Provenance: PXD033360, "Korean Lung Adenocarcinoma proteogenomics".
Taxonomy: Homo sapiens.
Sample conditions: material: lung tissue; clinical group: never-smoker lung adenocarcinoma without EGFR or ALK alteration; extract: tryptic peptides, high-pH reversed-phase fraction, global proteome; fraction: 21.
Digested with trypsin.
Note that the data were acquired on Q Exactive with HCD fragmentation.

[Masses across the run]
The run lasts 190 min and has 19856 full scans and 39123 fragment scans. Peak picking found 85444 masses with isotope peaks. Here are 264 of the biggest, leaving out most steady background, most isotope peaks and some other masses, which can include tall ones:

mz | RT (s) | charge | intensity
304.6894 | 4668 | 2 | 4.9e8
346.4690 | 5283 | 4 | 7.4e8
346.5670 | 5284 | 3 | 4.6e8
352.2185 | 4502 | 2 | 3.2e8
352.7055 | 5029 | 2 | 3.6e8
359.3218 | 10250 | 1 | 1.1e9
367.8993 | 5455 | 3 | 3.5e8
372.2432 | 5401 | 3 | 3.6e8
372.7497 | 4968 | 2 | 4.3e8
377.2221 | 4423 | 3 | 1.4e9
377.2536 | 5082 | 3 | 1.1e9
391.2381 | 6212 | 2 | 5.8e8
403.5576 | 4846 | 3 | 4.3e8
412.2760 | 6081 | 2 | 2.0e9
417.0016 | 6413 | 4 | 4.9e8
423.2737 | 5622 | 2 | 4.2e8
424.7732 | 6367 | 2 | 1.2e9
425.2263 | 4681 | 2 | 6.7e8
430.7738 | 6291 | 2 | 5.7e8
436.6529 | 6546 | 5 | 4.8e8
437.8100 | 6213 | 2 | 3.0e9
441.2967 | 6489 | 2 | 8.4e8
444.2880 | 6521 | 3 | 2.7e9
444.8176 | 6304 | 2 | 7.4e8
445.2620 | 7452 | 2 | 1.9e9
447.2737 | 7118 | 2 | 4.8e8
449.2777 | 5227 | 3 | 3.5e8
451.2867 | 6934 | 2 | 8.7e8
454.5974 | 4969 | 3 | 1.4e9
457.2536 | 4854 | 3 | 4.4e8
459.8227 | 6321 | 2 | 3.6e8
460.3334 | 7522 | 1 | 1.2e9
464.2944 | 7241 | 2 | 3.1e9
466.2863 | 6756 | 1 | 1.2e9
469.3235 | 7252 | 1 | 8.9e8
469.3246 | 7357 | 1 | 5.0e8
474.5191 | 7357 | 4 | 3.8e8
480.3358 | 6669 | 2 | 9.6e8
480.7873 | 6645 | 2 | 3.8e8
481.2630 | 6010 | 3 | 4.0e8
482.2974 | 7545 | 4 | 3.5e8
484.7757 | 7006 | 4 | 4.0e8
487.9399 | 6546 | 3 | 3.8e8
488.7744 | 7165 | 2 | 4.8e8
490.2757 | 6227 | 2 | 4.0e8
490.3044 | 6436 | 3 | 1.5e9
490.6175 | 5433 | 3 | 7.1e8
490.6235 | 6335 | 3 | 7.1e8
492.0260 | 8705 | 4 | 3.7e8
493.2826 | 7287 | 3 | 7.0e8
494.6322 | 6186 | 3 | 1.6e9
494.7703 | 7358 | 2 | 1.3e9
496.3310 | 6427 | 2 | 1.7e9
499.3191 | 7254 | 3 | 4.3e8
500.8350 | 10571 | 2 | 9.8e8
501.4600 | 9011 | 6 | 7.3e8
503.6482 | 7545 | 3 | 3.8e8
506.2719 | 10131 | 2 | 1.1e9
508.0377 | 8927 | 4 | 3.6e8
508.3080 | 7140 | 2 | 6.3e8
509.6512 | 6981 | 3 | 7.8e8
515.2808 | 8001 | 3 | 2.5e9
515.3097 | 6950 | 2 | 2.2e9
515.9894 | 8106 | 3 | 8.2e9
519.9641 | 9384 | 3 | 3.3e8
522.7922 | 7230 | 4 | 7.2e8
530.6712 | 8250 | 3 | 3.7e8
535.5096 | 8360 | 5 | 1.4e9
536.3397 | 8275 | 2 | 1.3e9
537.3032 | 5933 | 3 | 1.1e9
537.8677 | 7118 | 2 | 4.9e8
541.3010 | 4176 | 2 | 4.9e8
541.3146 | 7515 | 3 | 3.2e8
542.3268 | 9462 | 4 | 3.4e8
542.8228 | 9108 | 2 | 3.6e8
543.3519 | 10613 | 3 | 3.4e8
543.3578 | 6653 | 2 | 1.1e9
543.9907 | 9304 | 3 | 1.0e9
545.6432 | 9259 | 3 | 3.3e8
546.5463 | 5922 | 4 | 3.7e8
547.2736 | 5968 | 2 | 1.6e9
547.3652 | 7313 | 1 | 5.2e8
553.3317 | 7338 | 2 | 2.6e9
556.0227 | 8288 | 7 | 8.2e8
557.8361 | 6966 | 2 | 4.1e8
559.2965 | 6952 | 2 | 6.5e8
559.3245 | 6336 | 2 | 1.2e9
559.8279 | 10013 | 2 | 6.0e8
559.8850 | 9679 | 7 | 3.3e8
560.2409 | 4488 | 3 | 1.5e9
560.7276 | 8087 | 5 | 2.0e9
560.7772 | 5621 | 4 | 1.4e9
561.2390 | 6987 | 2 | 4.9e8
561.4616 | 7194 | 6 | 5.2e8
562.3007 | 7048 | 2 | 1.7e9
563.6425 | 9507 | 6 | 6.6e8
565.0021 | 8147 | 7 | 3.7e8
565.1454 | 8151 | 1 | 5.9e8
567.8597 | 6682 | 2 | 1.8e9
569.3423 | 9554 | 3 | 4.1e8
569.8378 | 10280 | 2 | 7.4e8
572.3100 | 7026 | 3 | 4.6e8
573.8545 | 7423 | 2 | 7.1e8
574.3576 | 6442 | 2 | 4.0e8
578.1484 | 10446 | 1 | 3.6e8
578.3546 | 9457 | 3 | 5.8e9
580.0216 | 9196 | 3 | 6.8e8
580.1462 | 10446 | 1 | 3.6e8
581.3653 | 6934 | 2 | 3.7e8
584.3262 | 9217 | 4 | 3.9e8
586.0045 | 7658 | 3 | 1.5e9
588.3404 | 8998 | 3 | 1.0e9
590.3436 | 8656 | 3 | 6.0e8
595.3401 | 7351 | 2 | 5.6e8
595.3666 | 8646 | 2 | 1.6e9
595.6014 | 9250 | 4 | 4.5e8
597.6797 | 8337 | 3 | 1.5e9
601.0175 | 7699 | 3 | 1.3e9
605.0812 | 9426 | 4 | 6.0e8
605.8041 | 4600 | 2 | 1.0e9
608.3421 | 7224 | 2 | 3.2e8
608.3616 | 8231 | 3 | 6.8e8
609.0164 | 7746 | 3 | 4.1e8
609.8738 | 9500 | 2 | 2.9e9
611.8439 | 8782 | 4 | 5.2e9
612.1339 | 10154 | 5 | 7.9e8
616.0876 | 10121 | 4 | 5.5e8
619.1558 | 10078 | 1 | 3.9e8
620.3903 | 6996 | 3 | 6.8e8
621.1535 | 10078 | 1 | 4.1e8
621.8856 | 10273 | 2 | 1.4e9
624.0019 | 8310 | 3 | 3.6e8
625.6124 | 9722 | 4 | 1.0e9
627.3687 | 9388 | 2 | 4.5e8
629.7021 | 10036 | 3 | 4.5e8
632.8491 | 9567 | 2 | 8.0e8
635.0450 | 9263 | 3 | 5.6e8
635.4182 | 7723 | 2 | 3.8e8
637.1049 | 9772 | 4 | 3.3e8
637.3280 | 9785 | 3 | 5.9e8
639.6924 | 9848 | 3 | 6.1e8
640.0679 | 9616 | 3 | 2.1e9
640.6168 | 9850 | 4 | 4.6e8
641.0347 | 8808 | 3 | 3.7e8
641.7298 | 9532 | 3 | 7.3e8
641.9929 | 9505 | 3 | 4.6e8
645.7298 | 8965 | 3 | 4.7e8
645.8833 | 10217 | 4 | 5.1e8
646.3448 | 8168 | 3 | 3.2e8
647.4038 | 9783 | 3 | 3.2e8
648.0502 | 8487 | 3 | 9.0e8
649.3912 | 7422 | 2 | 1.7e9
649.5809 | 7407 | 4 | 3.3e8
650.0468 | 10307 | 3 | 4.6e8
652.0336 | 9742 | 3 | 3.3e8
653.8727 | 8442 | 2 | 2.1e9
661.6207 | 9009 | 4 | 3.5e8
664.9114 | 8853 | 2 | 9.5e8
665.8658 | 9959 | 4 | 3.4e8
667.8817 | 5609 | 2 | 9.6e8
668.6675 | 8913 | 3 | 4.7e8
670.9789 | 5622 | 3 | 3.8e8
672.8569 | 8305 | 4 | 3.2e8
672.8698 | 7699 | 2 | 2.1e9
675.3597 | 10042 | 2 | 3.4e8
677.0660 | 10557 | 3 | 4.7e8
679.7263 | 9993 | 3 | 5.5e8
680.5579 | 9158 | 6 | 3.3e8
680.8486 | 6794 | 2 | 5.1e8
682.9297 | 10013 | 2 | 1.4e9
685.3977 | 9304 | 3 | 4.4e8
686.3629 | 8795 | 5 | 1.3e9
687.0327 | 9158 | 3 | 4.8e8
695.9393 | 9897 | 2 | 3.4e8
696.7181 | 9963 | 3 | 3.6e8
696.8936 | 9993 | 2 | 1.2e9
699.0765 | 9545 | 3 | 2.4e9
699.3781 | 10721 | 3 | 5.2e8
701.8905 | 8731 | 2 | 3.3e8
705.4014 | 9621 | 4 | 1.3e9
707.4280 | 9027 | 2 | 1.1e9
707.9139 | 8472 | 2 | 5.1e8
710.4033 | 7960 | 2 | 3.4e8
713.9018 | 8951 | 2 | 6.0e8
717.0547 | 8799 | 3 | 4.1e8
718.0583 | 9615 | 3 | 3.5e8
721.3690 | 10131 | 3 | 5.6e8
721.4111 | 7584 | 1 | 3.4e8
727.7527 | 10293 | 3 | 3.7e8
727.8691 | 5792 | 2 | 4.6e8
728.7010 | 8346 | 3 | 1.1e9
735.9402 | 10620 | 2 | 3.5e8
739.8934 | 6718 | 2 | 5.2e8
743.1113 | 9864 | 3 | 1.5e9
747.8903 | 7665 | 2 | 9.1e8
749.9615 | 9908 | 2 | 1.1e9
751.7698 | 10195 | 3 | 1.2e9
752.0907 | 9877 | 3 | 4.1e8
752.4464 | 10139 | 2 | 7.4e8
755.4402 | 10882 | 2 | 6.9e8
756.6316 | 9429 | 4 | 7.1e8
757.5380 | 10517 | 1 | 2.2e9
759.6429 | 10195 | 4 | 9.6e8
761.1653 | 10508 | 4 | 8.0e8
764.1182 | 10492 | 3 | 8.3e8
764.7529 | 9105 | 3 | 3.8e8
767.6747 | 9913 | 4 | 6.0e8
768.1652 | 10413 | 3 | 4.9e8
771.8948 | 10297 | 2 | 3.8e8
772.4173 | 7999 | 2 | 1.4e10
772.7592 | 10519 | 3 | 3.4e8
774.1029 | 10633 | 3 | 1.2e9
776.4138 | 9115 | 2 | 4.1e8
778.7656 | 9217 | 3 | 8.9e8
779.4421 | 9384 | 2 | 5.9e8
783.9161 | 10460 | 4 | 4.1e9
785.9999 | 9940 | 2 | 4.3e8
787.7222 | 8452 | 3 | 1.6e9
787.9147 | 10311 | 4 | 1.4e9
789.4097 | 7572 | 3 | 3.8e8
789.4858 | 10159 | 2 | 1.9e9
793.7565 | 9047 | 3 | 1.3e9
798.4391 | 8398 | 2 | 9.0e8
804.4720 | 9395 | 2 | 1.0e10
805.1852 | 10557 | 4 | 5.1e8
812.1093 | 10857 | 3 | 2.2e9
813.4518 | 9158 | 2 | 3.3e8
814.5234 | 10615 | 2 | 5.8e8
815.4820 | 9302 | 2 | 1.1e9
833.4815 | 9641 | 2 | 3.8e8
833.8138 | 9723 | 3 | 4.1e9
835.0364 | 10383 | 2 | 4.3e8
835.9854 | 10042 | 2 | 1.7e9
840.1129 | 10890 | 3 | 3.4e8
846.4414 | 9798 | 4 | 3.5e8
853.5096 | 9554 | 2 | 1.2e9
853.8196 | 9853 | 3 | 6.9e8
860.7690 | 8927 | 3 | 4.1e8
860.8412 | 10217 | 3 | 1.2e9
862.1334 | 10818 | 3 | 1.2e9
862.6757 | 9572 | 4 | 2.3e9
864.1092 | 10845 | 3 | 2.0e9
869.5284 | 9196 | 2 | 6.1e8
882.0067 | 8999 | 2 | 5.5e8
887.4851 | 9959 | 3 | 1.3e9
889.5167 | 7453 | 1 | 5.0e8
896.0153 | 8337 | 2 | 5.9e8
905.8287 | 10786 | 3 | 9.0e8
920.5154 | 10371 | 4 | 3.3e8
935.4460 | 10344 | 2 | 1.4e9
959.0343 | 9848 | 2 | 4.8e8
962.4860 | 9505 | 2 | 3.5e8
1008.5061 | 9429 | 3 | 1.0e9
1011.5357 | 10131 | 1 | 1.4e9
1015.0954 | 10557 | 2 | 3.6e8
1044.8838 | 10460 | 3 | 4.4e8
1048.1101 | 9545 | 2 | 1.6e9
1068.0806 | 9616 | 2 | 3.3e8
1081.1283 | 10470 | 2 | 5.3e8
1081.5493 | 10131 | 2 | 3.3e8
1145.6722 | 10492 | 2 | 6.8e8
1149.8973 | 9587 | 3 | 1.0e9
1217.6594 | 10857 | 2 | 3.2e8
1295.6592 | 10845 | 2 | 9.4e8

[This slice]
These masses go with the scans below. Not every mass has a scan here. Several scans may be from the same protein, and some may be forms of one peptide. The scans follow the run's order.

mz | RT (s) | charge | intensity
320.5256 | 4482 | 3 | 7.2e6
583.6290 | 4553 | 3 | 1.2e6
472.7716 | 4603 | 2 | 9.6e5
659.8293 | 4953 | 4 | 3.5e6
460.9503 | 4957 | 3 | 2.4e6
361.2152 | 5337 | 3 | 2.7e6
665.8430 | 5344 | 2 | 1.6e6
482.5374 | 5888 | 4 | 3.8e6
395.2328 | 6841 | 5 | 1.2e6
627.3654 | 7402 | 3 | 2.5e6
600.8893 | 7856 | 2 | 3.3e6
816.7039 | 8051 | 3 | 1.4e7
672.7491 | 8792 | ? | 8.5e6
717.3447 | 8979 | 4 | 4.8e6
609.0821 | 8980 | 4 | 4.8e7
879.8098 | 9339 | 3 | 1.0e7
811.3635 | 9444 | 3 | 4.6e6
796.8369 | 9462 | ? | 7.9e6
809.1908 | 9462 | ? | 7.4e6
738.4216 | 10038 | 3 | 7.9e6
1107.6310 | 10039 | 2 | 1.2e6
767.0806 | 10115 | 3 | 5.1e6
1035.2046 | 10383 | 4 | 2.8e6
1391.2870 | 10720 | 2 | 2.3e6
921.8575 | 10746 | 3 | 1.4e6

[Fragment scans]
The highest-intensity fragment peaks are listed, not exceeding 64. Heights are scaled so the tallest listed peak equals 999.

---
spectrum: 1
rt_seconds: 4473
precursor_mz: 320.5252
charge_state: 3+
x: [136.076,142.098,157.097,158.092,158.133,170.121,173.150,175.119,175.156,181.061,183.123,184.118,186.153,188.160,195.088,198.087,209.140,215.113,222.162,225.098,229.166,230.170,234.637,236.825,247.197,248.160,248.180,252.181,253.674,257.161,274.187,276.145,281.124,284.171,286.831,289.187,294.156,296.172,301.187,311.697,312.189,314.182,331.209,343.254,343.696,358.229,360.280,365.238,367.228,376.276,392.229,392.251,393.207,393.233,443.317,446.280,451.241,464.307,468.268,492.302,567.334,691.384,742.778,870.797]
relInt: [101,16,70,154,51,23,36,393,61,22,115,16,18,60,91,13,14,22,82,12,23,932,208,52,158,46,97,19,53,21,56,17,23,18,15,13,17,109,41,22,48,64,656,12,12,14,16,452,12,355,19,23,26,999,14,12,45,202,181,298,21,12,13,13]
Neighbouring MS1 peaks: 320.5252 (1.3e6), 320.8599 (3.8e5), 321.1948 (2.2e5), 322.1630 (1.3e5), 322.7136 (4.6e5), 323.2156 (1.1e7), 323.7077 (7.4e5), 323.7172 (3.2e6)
Call: no peptide assigned

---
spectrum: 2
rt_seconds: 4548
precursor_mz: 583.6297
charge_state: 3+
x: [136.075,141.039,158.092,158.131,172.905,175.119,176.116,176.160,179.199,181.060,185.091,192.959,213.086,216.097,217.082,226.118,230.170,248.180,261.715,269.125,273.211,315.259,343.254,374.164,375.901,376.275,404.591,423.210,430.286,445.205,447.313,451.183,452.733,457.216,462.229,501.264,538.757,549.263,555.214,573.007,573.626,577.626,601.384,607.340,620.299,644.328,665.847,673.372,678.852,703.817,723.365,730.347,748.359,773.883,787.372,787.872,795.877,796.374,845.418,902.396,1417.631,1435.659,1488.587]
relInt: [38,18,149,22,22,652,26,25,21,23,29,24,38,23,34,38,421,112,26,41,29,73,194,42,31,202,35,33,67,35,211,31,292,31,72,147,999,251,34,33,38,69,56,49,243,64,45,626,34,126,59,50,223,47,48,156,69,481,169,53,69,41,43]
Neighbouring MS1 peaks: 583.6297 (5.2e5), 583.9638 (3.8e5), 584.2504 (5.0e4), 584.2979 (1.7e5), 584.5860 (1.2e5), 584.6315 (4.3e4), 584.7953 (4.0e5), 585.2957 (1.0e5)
Call: (tmt)-LSQN(deam)GDRQASASER (0.98)
Matched peaks:
ion	m/z
y1	175.119
y4	462.229
y5	549.263
y6	620.299
y7	748.359
y8^2+	452.733
y10^2+	538.757
y13^2+	703.817
b1	343.254
b2	430.286
b4	673.372
b6	845.418
b7^2+	501.264
b10^2+	644.328
b12^2+	723.365
y1-17	158.092
y3-17	374.164
y4-17	445.205
y7-18	730.347
a1	315.259
prec-18^3+	577.626
int. SQ	216.097
int. SE	217.082
int. GDRQ	457.216
cleaved tag	230.170

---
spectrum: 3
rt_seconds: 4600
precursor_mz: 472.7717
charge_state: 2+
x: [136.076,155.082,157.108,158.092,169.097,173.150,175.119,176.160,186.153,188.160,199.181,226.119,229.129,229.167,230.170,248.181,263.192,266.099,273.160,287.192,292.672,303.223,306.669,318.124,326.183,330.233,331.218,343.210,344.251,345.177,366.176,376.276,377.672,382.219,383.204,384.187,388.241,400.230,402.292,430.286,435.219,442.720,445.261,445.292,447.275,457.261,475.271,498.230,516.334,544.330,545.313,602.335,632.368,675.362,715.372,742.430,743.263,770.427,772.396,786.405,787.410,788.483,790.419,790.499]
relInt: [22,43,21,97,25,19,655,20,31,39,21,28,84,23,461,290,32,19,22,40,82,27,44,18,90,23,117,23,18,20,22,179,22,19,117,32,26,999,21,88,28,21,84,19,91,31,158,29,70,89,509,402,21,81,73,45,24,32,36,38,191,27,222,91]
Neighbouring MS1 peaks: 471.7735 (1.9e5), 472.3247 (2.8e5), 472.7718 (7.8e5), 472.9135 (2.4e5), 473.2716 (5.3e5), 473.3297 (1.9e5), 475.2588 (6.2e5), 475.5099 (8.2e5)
Call: (tmt)-TVDGPAR (0.85)
Matched peaks:
ion	m/z
y1	175.119
y3	343.210
y4	400.230
b1	331.218
b2	430.286
b3	545.313
b4	602.335
b6	770.427
y1-18	157.108
y1-17	158.092
y2-17	229.129
y3-17	326.183
y4-18	382.219
y4-17	383.204
y5-17	498.230
a1	303.223
a2	402.292
a6	742.430
int. GP	155.082
int. PA	169.097
int. GPA	226.119
cleaved tag	230.170

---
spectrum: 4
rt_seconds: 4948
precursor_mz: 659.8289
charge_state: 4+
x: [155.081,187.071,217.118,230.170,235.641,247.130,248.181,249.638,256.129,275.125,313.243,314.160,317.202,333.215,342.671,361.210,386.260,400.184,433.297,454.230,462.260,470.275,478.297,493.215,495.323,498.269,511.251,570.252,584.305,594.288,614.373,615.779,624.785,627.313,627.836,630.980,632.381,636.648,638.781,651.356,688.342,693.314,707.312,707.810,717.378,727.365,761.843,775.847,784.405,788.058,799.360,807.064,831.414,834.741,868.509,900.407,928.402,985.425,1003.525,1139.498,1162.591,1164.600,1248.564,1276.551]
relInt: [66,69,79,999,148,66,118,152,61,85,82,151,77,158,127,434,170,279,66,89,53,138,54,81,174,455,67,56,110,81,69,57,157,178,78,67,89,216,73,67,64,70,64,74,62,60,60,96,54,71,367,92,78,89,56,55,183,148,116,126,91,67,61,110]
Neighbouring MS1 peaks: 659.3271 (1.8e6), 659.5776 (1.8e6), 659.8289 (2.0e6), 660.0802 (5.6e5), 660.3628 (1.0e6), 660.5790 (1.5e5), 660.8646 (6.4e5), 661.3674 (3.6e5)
Call: no reliable match

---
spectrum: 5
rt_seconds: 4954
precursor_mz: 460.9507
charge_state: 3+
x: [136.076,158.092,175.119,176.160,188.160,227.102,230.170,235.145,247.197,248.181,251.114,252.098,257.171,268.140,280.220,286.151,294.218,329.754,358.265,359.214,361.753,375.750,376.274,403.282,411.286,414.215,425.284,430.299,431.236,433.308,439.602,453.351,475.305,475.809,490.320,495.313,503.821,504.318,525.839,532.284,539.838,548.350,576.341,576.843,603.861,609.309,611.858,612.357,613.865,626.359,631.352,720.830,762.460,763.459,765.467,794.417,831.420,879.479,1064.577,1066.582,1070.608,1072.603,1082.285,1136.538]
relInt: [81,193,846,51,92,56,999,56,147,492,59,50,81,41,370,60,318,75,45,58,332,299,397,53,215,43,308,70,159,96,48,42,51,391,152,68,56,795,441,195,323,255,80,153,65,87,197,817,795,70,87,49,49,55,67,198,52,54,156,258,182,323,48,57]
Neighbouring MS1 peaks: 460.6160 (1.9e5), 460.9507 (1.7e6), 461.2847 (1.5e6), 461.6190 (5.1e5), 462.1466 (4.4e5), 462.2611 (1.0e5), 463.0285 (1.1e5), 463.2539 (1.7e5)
Call: (tmt)-K(tmt)YVTGAQR (0.99)
Matched peaks:
ion	m/z
y1	175.119
y4	431.236
y5	532.284
y6	631.352
y7	794.417
b1^2+	294.218
b2^2+	375.750
b3^2+	425.284
b4^2+	475.809
b5^2+	504.318
b6^2+	539.838
b7^2+	603.861
y1-17	158.092
y2-17	286.151
b5-18^2+	495.313
immonium Y	136.076
cleaved tag	230.170

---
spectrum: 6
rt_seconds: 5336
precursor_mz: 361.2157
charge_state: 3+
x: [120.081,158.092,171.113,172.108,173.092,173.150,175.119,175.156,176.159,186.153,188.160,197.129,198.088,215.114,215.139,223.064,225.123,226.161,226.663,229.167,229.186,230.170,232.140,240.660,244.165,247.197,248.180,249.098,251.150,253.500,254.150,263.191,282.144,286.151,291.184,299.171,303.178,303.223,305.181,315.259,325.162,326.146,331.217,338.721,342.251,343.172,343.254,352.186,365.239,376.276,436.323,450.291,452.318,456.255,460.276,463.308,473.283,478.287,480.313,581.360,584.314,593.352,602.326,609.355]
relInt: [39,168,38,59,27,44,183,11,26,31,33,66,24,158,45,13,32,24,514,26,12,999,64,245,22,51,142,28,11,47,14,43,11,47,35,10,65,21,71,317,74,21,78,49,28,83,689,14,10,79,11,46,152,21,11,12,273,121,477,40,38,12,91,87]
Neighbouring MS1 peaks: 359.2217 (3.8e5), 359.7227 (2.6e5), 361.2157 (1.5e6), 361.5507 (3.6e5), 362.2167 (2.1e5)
Call: (tmt)-LHQ(deam)GLQR (0.55); or (tmt)-LHQELGR (0.15)
Matched peaks for the first candidate:
ion	m/z
y1	175.119
y2	303.178
y4	473.283
y5	602.326
b1	343.254
b2	480.313
b2^2+	240.660
b3	609.355
b3^2+	305.181
y1-17	158.092
y2-17	286.151
y4-17	456.255
a1	315.259
a2	452.318
a3	581.360
int. GL	171.113
int. GLQ	299.171
cleaved tag	230.170

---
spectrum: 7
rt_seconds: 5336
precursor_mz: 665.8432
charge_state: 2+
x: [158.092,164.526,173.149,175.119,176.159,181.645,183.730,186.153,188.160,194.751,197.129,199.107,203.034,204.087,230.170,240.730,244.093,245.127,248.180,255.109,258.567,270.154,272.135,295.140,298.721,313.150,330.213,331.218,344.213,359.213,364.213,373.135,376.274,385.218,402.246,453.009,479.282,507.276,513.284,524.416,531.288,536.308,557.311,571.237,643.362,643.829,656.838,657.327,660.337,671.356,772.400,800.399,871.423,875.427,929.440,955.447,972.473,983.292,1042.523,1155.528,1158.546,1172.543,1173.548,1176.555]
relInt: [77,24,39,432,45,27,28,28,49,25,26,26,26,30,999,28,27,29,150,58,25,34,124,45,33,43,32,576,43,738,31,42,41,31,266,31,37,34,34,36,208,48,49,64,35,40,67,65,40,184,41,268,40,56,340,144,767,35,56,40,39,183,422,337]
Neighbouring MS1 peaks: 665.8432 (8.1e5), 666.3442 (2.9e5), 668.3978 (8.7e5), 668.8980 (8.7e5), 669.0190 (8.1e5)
Call: (tmt)-EPTNEELNR (0.99)
Matched peaks:
ion	m/z
y1	175.119
y3	402.246
y4	531.288
y5	660.337
y7	875.427
y8	972.473
b1	359.213
b3	557.311
b4	671.356
b5	800.399
b6	929.440
b7	1042.523
y1-17	158.092
y2-17	272.135
y3-17	385.218
y8-17	955.447
a1	331.218
a4	643.362
a5	772.400
prec-18^2+	656.838
prec-17^2+	657.327
int. PT	199.107
int. NE	244.093
int. PTN-18	295.140
int. PTN	313.150
int. NEE	373.135
int. PTNEE	571.237
cleaved tag	230.170

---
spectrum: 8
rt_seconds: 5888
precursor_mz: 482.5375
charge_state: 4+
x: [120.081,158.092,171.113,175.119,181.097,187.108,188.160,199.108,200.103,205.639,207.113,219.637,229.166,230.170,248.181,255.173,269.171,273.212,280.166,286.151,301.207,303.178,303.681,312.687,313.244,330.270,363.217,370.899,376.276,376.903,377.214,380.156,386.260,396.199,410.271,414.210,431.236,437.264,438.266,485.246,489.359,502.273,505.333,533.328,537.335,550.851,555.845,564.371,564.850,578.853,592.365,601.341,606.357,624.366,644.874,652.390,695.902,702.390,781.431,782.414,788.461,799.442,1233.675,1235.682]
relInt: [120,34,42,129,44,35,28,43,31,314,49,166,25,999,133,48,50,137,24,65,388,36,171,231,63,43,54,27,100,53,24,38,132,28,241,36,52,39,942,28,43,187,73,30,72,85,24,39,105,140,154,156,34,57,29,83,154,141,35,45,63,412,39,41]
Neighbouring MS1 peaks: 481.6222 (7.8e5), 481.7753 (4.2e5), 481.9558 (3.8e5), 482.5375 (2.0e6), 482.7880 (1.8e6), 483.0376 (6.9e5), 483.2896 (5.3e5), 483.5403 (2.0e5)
Call: (tmt)-AHVSFK(tmt)PTVAQQR (0.99)
Matched peaks:
ion	m/z
y1	175.119
y2	303.178
y3	431.236
y4	502.273
y5	601.341
y6	702.390
y7	799.442
y8^2+	578.853
y9^2+	652.390
y10^2+	695.902
b1	301.207
b2	438.266
b2^2+	219.637
b3	537.335
b3^2+	269.171
b4	624.366
b4^2+	312.687
b6^2+	564.850
b6^3+	376.903
y1-17	158.092
y2-17	286.151
y3-17	414.210
y4-17	485.246
y7-18	781.431
y7-17	782.414
b4-18	606.357
b4-18^2+	303.681
b5-18^2+	377.214
b6-18^2+	555.845
a1	273.212
a2	410.271
int. VA	171.113
int. PT-18	181.097
int. VS	187.108
int. PT	199.108
int. AQ	200.103
int. FK(tmt)	505.333
int. SFK(tmt)	592.365
immonium F	120.081
cleaved tag	230.170

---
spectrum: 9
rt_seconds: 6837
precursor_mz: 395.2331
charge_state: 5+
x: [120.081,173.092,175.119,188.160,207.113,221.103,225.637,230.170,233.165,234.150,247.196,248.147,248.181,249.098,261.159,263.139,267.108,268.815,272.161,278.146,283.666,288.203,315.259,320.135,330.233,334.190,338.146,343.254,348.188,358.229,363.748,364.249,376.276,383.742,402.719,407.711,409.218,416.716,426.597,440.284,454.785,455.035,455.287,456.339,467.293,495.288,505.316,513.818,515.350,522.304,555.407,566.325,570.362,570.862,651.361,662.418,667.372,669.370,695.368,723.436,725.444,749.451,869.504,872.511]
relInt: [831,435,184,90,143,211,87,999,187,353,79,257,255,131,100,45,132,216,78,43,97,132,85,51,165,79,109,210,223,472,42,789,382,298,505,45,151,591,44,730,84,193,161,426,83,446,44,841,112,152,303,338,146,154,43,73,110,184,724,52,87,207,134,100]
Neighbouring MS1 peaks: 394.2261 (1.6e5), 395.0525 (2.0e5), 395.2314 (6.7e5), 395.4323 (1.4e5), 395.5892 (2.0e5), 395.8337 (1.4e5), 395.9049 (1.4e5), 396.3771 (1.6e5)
Call: (tmt)-QHAEHIFLSFRK(tmt) picked at isotope +1 (0.99)
Matched peaks:
ion	m/z
y1	376.276
y4^2+	383.742
y5^2+	440.284
y6^2+	513.818
y7^2+	570.362
b1	358.229
b2	495.288
b2^2+	248.147
b3	566.325
b3^2+	283.666
b4	695.368
b4^2+	348.188
b5^2+	416.716
b5^3+	278.146
y2-17	515.350
y3-17	662.418
y4-17	749.451
b5-18^2+	407.711
a1	330.233
a2	467.293
a4	667.372
int. IF-28	233.165
int. EH-18	249.098
int. IF	261.159
int. EH	267.108
int. HAE-18	320.135
int. HAE	338.146
immonium F	120.081
cleaved tag	230.170
y7^2+ iso1	570.862

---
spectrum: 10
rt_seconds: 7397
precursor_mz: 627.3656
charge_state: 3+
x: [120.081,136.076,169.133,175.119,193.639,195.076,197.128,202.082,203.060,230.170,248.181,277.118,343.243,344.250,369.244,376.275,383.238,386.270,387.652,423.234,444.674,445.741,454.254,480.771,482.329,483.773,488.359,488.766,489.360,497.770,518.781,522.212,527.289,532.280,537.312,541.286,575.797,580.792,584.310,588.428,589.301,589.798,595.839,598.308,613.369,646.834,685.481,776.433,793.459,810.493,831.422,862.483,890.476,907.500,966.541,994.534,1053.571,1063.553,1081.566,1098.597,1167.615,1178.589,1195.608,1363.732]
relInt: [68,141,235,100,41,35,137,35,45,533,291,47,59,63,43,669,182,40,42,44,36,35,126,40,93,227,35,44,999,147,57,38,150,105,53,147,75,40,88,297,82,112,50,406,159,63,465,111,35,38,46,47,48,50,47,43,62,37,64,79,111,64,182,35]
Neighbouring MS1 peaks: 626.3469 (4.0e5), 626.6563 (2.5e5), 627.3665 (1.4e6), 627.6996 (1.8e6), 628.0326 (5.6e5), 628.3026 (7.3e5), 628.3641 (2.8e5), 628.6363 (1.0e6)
Call: (tmt)-RLMYNSSNPVLK(tmt) (0.99)
Matched peaks:
ion	m/z
y1	376.275
y2	489.360
y3	588.428
y4	685.481
y4^2+	343.243
b1	386.270
b1^2+	193.639
b4	793.459
b5	907.500
b5^2+	454.254
b6	994.534
b6^2+	497.770
b7	1081.566
b7^2+	541.286
b8	1195.608
b8^2+	598.308
b9^2+	646.834
y10-18	1363.732
b2-17	482.329
b3-17	613.369
b4-17	776.433
b5-17	890.476
b5-17^2+	445.741
b6-18^2+	488.766
b7-18	1063.553
b7-18^2+	532.280
b8-17	1178.589
b8-18^2+	589.301
b8-17^2+	589.798
a6	966.541
a7	1053.571
a8	1167.615
int. PV-28	169.133
int. PV	197.128
int. NS	202.082
immonium Y	136.076
cleaved tag	230.170

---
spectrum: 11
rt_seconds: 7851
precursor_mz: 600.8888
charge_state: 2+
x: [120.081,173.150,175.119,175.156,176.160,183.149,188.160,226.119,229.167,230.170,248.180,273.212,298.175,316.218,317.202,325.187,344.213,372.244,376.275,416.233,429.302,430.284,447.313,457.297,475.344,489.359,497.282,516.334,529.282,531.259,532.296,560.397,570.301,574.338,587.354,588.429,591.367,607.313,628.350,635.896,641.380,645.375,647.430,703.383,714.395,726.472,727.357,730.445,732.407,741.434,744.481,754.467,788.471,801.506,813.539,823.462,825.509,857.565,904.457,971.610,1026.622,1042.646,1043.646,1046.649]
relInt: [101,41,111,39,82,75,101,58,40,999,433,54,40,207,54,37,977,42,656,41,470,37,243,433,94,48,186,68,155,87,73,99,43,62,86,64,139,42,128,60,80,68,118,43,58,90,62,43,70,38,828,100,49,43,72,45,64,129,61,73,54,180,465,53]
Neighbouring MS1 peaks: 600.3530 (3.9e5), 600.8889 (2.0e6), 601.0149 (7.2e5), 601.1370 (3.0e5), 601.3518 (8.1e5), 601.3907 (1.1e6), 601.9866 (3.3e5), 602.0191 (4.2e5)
Call: (tmt)-NLPSLAK(tmt) (0.99)
Matched peaks:
ion	m/z
y1	376.275
y2	447.313
y3	560.397
y4	647.430
y5	744.481
y6	857.565
b1	344.213
b2	457.297
b4	641.380
b5	754.467
b6	825.509
y2-17	430.284
y5-18	726.472
a1	316.218
a2	429.302
int. LPS	298.175
cleaved tag	230.170

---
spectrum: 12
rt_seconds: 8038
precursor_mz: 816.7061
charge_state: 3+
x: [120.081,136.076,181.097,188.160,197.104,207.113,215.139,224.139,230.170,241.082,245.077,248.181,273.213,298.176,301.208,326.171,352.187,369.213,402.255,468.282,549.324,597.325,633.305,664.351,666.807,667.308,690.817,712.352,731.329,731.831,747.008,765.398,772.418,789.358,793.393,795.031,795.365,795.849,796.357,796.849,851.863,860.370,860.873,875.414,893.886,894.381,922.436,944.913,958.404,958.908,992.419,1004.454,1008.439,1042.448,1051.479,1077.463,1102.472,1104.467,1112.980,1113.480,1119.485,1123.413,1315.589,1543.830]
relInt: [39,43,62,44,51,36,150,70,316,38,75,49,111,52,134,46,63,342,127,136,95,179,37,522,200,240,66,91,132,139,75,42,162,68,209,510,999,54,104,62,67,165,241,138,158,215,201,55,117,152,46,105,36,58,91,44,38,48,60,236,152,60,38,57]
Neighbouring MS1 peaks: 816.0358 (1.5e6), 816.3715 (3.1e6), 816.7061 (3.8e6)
Call: (tmt)-ATFDEEEGRDEYDEVAM(ox)PV picked at isotope +1 (0.90)
Matched peaks:
ion	m/z
y2	215.139
b1	301.208
b2	402.255
b3	549.324
b4	664.351
b5	793.393
b6	922.436
b7	1051.479
b13^2+	893.886
b14^2+	958.404
y3-64	298.176
y4-64	369.213
y5-64	468.282
y6-64	597.325
y7-64	712.352
y8-64	875.414
y9-64	1004.454
y10-64	1119.485
a1	273.213
a5	765.398
prec-64^3+	795.031
immonium F	120.081
immonium Y	136.076
cleaved tag	230.170
prec-64^3+ iso1	795.365
b13^2+ iso1	894.381
b14^2+ iso1	958.908

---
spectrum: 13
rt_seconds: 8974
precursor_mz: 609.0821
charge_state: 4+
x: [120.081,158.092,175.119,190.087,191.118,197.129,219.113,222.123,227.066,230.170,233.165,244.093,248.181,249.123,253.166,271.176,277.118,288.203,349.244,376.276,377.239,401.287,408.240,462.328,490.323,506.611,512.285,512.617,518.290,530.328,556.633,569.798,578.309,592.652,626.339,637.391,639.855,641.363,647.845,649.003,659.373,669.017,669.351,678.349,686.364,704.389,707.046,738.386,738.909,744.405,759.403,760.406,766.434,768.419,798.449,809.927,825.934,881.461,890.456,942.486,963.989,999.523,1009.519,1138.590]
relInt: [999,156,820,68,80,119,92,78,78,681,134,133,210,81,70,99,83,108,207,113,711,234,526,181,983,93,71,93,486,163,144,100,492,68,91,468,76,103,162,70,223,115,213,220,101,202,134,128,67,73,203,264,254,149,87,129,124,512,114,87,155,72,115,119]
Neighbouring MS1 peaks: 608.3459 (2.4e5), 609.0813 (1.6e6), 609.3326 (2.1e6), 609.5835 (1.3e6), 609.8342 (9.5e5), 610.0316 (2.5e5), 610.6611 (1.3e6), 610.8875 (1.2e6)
Call: (tmt)-FIFEDQIRPQDREELLR (0.99)
Matched peaks:
ion	m/z
y1	175.119
y2	288.203
y3	401.287
y4	530.328
y5	659.373
y6^2+	408.240
y9^2+	578.309
y12^3+	518.290
y13^3+	556.633
y16^3+	686.364
b1	377.239
b2	490.323
b3	637.391
b4	766.434
b5	881.461
b6	1009.519
b8^2+	639.855
b11^2+	809.927
b14^3+	678.349
y1-17	158.092
y2-17	271.176
y5-18	641.363
y6-17	798.449
y9-17	1138.590
y9-17^2+	569.798
y10-17^2+	647.845
y11-17^2+	704.389
y12-17^2+	768.419
y13-17^2+	825.934
y14-17^2+	890.456
y15-17^2+	963.989
a1	349.244
a2	462.328
int. DQ	244.093
int. FE-28	249.123
int. FE	277.118
immonium F	120.081
cleaved tag	230.170

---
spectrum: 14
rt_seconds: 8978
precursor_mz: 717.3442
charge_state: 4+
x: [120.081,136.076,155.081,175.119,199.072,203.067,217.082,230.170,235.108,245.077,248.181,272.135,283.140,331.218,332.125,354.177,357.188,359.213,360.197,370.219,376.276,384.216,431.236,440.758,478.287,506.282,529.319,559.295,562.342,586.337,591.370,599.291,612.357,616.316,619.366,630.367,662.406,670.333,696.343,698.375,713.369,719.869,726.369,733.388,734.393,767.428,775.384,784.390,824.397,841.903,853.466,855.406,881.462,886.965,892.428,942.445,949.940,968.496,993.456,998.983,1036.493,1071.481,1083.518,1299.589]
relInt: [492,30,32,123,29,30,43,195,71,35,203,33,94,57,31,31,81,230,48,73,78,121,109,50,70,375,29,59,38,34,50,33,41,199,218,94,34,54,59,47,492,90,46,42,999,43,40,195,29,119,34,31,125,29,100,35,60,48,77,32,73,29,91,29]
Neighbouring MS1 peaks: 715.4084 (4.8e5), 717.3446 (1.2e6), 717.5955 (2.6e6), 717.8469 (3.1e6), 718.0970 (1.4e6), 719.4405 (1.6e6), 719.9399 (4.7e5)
Call: (tmt)-EFIDFSDTDEVFRGHEPGQAANR (0.99)
Matched peaks:
ion	m/z
y1	175.119
y3	360.197
y4	431.236
y5	559.295
y6	616.316
y7	713.369
y7^2+	357.188
y10	1036.493
y12^2+	670.333
y13^2+	719.869
y14^2+	784.390
y15^2+	841.903
y16^2+	892.428
y17^2+	949.940
y18^2+	993.456
b1	359.213
b2	506.282
b3	619.366
b4	734.393
b5	881.462
b6	968.496
b7	1083.518
b9	1299.589
y2-17	272.135
y6-17	599.291
y7-17	696.343
y8-18	824.397
y14-18^2+	775.384
a1	331.218
a2	478.287
a3	591.370
a5	853.466
int. PG	155.081
int. DT-18	199.072
int. SD	203.067
int. DT	217.082
int. FS	235.108
int. DE	245.077
int. PGQ	283.140
int. PGQA	354.177
immonium F	120.081
cleaved tag	230.170

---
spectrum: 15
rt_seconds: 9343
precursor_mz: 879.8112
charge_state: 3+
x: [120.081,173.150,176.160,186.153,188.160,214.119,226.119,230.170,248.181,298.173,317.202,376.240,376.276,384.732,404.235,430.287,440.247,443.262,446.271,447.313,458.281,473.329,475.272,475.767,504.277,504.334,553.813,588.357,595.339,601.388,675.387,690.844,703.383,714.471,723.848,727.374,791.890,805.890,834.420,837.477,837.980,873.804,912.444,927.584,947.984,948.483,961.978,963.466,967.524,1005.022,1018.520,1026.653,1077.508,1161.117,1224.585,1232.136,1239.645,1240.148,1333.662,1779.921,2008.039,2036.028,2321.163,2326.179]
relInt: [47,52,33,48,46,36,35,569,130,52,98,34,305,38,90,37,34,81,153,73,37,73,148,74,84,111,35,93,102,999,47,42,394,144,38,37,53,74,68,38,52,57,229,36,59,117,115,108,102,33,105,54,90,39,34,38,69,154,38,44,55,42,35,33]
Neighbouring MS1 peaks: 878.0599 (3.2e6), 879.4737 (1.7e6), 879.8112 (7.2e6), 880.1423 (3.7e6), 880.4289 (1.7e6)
Call: (tmt)-SSALDMENFRTEVNVLPGAK(tmt) picked at isotope +1 (0.99)
Matched peaks:
ion	m/z
y1	376.276
y2	447.313
y3	504.334
y4	601.388
y5	714.471
y7	927.584
y8	1026.653
y13^2+	837.477
y15^2+	967.524
b1	317.202
b2	404.235
b3	475.272
b4	588.357
b5	703.383
b6	834.420
b7	963.466
b8	1077.508
b9	1224.585
b10^2+	690.844
b12^2+	805.890
b14^2+	912.444
b15^2+	961.978
b16	2036.028
b16^2+	1018.520
y2-17	430.287
a2	376.240
a5	675.387
a16	2008.039
prec-17^3+	873.804
int. VN	214.119
int. PGA	226.119
immonium F	120.081
cleaved tag	230.170
y13^2+ iso1	837.980

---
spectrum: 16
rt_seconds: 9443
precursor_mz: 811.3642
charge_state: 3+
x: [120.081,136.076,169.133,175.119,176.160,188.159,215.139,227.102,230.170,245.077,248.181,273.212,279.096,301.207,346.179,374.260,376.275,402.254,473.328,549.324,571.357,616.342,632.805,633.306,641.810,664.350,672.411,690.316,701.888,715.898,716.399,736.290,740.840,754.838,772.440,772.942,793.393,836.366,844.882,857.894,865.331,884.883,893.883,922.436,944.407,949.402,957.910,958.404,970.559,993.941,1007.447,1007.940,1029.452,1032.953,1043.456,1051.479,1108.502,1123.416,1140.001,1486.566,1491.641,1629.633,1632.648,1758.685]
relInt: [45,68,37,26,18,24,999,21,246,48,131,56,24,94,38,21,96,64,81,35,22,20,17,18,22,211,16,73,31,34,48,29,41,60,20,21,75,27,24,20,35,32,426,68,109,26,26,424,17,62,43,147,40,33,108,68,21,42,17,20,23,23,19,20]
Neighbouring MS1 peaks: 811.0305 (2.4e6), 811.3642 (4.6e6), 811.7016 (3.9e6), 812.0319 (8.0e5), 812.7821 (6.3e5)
Call: (tmt)-ATFDEEEGRDEYDEVAMPV picked at isotope +1 (0.99)
Matched peaks:
ion	m/z
y2	215.139
y3	346.179
b1	301.207
b2	402.254
b3	549.324
b4	664.350
b5	793.393
b6	922.436
b7	1051.479
b8	1108.502
b9^2+	632.805
b10^2+	690.316
b11^2+	754.838
b12^2+	836.366
b13^2+	893.883
b14^2+	958.404
b15^2+	1007.940
b16^2+	1043.456
b11-17	1491.641
b13-18^2+	884.883
b14-18^2+	949.402
a1	273.212
a2	374.260
int. DE	245.077
int. YD	279.096
immonium F	120.081
immonium Y	136.076
cleaved tag	230.170
b9^2+ iso1	633.306

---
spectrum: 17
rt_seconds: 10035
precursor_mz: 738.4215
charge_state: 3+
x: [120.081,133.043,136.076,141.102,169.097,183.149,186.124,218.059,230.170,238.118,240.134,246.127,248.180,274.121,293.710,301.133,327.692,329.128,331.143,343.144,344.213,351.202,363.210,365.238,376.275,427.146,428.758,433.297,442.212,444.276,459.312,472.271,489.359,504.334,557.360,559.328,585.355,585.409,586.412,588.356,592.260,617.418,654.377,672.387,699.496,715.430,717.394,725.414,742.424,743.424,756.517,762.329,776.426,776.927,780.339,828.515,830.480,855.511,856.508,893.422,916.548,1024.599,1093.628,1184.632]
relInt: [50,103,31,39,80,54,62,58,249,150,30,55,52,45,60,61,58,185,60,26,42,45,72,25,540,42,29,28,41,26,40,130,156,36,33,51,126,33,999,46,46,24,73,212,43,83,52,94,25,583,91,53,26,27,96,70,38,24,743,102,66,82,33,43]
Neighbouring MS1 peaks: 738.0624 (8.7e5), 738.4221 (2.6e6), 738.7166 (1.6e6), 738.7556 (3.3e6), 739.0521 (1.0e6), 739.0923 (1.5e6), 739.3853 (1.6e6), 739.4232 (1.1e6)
Call: (tmt)-NQLSALPAC(cam)LC(cam)GLPLK(tmt) (0.99)
Matched peaks:
ion	m/z
y1	376.275
y2	489.359
y3	586.412
y3^2+	293.710
y4	699.496
y5	756.517
y6	916.548
b1	344.213
b2	472.271
b3	585.355
b4	672.387
b5	743.424
b6	856.508
b8	1024.599
b9	1184.632
b4-18	654.377
b5-18	725.414
a2	444.276
a3	557.360
a5	715.430
a6	828.515
int. PA-28	141.102
int. PA	169.097
int. C(cam)G	218.059
int. C(cam)L-28	246.127
int. C(cam)L	274.121
int. PAC(cam)	329.128
int. LC(cam)G	331.143
int. LPAC(cam)	442.212
immonium C(cam)	133.043
cleaved tag	230.170

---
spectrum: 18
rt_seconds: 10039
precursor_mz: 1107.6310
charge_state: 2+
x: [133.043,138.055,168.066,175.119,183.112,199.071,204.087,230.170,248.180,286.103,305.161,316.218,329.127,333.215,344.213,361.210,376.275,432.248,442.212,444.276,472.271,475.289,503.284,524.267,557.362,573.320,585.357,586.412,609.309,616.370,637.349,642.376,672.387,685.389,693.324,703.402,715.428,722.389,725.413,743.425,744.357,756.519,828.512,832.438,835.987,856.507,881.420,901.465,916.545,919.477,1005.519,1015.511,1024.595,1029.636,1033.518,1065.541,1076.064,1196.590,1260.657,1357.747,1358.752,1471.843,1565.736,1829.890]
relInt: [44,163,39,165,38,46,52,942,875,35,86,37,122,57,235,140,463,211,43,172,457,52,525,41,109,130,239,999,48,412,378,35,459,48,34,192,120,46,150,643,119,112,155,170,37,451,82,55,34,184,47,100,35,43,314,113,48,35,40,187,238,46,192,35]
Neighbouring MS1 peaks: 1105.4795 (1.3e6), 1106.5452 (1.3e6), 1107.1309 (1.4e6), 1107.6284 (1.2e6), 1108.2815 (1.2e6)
Call: (tmt)-NQLSALPAC(cam)LC(cam)GLPLK(tmt) picked at isotope +1 (0.99)
Matched peaks:
ion	m/z
y1	376.275
y3	586.412
y5	756.519
y6	916.545
y7	1029.636
y10	1357.747
b1	344.213
b2	472.271
b3	585.357
b4	672.387
b5	743.425
b6	856.507
b8	1024.595
b5-18	725.413
a1	316.218
a2	444.276
a3	557.362
a5	715.428
a6	828.512
int. PAC(cam)	329.127
int. LPAC(cam)	442.212
immonium C(cam)	133.043
cleaved tag	230.170
y10 iso1	1358.752

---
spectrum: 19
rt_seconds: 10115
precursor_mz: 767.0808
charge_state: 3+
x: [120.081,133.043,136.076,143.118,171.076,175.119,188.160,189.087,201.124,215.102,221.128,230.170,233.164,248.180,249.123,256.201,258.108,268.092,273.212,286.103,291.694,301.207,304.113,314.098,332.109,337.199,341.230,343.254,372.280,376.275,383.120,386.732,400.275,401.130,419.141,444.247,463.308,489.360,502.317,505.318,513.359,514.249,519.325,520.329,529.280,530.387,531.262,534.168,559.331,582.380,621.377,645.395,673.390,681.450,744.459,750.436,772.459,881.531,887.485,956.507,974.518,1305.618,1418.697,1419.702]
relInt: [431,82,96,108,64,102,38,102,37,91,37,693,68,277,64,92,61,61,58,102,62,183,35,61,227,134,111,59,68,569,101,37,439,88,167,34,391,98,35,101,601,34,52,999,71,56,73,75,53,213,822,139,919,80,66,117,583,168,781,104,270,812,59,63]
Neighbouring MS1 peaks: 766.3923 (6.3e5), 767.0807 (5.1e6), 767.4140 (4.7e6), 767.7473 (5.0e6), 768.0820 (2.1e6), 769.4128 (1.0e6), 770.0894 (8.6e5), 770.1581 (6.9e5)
Call: (tmt)-AVLC(cam)VDSTDDLLFTGSK(tmt) (0.99)
Matched peaks:
ion	m/z
y1	376.275
y2	463.308
y3	520.329
y4	621.377
y6	881.531
b1	301.207
b2	400.275
b3	513.359
b4	673.390
b5	772.459
b6	887.485
b7	974.518
b10	1305.618
b11	1418.697
y3-18	502.317
y5-18	750.436
b7-18	956.507
a1	273.212
a2	372.280
a4	645.395
a5	744.459
int. ST-18	171.076
int. ST	189.087
int. VD	215.102
int. FT-28	221.128
int. FT	249.123
int. DST-18	286.103
int. DST	304.113
int. TDD-18	314.098
int. TDD	332.109
int. DSTD	419.141
immonium F	120.081
immonium C(cam)	133.043
cleaved tag	230.170
b11 iso1	1419.702

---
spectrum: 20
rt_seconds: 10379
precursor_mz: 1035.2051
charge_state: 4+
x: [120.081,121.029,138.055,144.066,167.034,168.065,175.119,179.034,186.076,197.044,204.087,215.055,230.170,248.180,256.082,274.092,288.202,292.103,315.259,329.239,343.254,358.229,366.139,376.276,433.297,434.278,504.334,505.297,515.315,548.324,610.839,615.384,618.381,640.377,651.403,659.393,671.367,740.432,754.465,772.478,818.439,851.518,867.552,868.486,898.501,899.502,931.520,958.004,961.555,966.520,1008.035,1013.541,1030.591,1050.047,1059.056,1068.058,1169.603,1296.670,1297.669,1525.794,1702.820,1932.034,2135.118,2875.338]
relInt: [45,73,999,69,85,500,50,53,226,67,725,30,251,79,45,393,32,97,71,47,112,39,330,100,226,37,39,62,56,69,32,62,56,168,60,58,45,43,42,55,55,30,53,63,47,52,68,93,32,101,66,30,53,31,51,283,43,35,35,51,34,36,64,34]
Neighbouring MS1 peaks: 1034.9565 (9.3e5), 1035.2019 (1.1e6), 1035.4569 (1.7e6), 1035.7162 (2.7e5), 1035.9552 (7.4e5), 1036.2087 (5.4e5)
Call: (tmt)-GAFISN(HexNAc4Hex5NeuAc2)FSMTVDGK(tmt) picked at isotope +1 (0.90)
Matched peaks:
ion	m/z
y1	376.276
y2	433.297
y3	548.324
b2	358.229
b3	505.297
b4	618.381
b7	966.520
oxonium HexNAc fragment	138.055
oxonium HexNAc fragment	144.066
oxonium HexNAc-2H2O	168.065
oxonium HexNAc-H2O	186.076
oxonium HexNAc	204.087
oxonium NeuAc-H2O	274.092
oxonium NeuAc	292.103
oxonium HexHexNAc	366.139
Y1^2+	1068.058
Y2^2+	1169.603
Y0	1932.034
Y1	2135.118
immonium F	120.081
cleaved tag	230.170

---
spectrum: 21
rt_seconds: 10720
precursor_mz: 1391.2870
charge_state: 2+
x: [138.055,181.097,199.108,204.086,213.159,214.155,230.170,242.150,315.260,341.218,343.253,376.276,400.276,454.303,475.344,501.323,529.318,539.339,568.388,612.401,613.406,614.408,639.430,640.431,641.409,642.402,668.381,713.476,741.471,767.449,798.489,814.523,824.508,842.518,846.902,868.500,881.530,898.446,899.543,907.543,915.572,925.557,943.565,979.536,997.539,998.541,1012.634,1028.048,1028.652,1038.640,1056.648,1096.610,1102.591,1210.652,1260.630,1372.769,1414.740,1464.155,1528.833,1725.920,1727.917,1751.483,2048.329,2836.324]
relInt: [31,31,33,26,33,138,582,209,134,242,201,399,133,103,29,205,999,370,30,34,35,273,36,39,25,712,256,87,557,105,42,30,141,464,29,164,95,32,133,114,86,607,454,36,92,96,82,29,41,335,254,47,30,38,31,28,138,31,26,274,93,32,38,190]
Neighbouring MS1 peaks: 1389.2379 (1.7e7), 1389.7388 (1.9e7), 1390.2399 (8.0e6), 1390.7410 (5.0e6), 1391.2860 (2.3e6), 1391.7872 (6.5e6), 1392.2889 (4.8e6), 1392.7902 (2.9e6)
Call: (tmt)-LGEIVTTIPTIGFNVETVEYK(tmt) (0.99)
Matched peaks:
ion	m/z
y1	376.276
y2	539.339
y3	668.381
y4	767.449
y5	868.500
y6	997.539
y7	1096.610
y8	1210.652
y10	1414.740
y13	1725.920
b1	343.253
b2	400.276
b3	529.318
b4	642.402
b5	741.471
b6	842.518
b7	943.565
b8	1056.648
y6-18	979.536
b6-18	824.508
b7-18	925.557
b8-18	1038.640
a1	315.260
a3	501.323
a4	614.408
a5	713.476
a6	814.523
a7	915.572
a8	1028.652
int. PT-18	181.097
int. PT	199.108
int. IV	213.159
cleaved tag	230.170
y6 iso1	998.541

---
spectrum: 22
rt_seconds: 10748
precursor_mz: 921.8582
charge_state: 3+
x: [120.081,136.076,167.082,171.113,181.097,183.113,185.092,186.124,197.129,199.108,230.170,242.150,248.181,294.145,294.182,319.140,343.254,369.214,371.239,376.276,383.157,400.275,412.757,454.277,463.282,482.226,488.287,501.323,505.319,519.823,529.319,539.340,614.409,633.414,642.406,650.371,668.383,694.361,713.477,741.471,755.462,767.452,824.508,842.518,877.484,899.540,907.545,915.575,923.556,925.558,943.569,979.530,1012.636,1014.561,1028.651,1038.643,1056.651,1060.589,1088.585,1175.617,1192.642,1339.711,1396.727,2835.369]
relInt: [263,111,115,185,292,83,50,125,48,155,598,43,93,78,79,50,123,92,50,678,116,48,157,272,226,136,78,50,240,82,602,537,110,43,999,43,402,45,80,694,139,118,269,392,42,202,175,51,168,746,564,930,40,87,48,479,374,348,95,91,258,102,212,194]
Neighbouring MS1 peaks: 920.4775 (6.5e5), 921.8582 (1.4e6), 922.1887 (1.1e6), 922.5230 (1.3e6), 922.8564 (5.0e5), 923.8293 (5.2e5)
Against scan 21, this peptide measures about 18.01 Da lighter. Recurring here: that scan's b5, b6, b7, b8, y1, y2, y3 and y4. Moved by the same mass: that scan's y6 to 979.530, y8 to 1192.642, y10 to 1396.727.
Call: (tmt)-LGEIVTTIPTIGFNVE(-h2o)TVEYK(tmt) (0.65); or (tmt)-LGEIVTTIPTIGFNVET(-h2o)VEYK(tmt) (0.20)
The fragments leave the site open.
Matched peaks for the first candidate:
ion	m/z
y1	376.276
y2	539.340
y3	668.383
y4	767.452
y6	979.530
y8	1192.642
y9	1339.711
y10	1396.727
b1	343.254
b2	400.275
b3	529.319
b4	642.406
b5	741.471
b6	842.518
b7	943.569
b8	1056.651
y3-18	650.371
y7-18	1060.589
y8-17	1175.617
b6-18	824.508
b7-18	925.558
b8-18	1038.643
a3	501.323
a4	614.409
a5	713.477
a7	915.575
a8	1028.651
int. IG	171.113
int. PT-18	181.097
int. PT	199.108
int. GFN	319.140
int. PTIG	369.214
immonium F	120.081
immonium Y	136.076
cleaved tag	230.170

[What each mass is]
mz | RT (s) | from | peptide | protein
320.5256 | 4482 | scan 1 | not assigned | -
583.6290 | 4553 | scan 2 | (tmt)-LSQN(deam)GDRQASASER | LAD1
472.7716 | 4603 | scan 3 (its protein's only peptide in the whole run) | (tmt)-TVDGPAR | FURIN (rests on one peptide)
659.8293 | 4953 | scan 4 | not assigned | -
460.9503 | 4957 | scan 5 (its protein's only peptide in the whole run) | (tmt)-K(tmt)YVTGAQR | ZW10 (rests on one peptide)
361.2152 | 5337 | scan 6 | (tmt)-LHQ(deam)GLQR (uncertain) | -
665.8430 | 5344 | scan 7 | (tmt)-EPTNEELNR | NOL6
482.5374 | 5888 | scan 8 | (tmt)-AHVSFK(tmt)PTVAQQR | ITIH2
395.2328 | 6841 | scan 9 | (tmt)-QHAEHIFLSFRK(tmt) picked at isotope +1 | XPO4
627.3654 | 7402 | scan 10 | (tmt)-RLMYNSSNPVLK(tmt) | MYO1D
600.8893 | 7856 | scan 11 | (tmt)-NLPSLAK(tmt) | LAD1
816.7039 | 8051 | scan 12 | (tmt)-ATFDEEEGRDEYDEVAM(ox)PV picked at isotope +1 | SLC4A1
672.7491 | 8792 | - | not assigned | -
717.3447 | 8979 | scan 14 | (tmt)-EFIDFSDTDEVFRGHEPGQAANR | XPO4
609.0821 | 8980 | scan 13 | (tmt)-FIFEDQIRPQDREELLR | SLC4A1
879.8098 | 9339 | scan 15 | (tmt)-SSALDMENFRTEVNVLPGAK(tmt) picked at isotope +1 | ITIH2
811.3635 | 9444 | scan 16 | (tmt)-ATFDEEEGRDEYDEVAMPV picked at isotope +1 | SLC4A1
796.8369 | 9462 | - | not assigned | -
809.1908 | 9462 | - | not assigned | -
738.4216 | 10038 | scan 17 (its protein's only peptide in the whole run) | (tmt)-NQLSALPAC(cam)LC(cam)GLPLK(tmt) | LRCH1 (rests on one peptide)
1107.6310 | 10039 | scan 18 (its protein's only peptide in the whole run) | (tmt)-NQLSALPAC(cam)LC(cam)GLPLK(tmt) picked at isotope +1 | LRCH1 (rests on one peptide)
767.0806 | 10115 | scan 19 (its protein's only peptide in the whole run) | (tmt)-AVLC(cam)VDSTDDLLFTGSK(tmt) | KIF21A (rests on one peptide)
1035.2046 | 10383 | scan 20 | (tmt)-GAFISN(HexNAc4Hex5NeuAc2)FSMTVDGK(tmt) picked at isotope +1 | ITIH2
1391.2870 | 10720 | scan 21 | (tmt)-LGEIVTTIPTIGFNVETVEYK(tmt) | ARF1 (or a close relative)
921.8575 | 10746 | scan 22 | (tmt)-LGEIVTTIPTIGFNVE(-h2o)TVEYK(tmt) (site uncertain) | ARF1 (or a close relative)

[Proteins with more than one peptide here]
- Scans 2 and 11: 2 peptides of Ladinin-1 (LAD1, O00515). These scans cover residues 48-61 and 317-323 of its 517 residues.
- Scans 8, 15 and 20: 3 peptides of Inter-alpha-trypsin inhibitor heavy chain H2 (ITIH2, P19823). These scans cover residues 113-126, 157-176 and 247-259 of its 946 residues.
- Scans 9 and 14: 2 peptides of Exportin-4 (XPO4, Q9C0E2). These scans cover residues 35-46 and 925-947 of its 1151 residues.
- Scans 12, 13 and 16: 2 peptides of Band 3 anion transport protein (SLC4A1, P02730). These scans cover residues 139-155 and 893-911 of its 911 residues.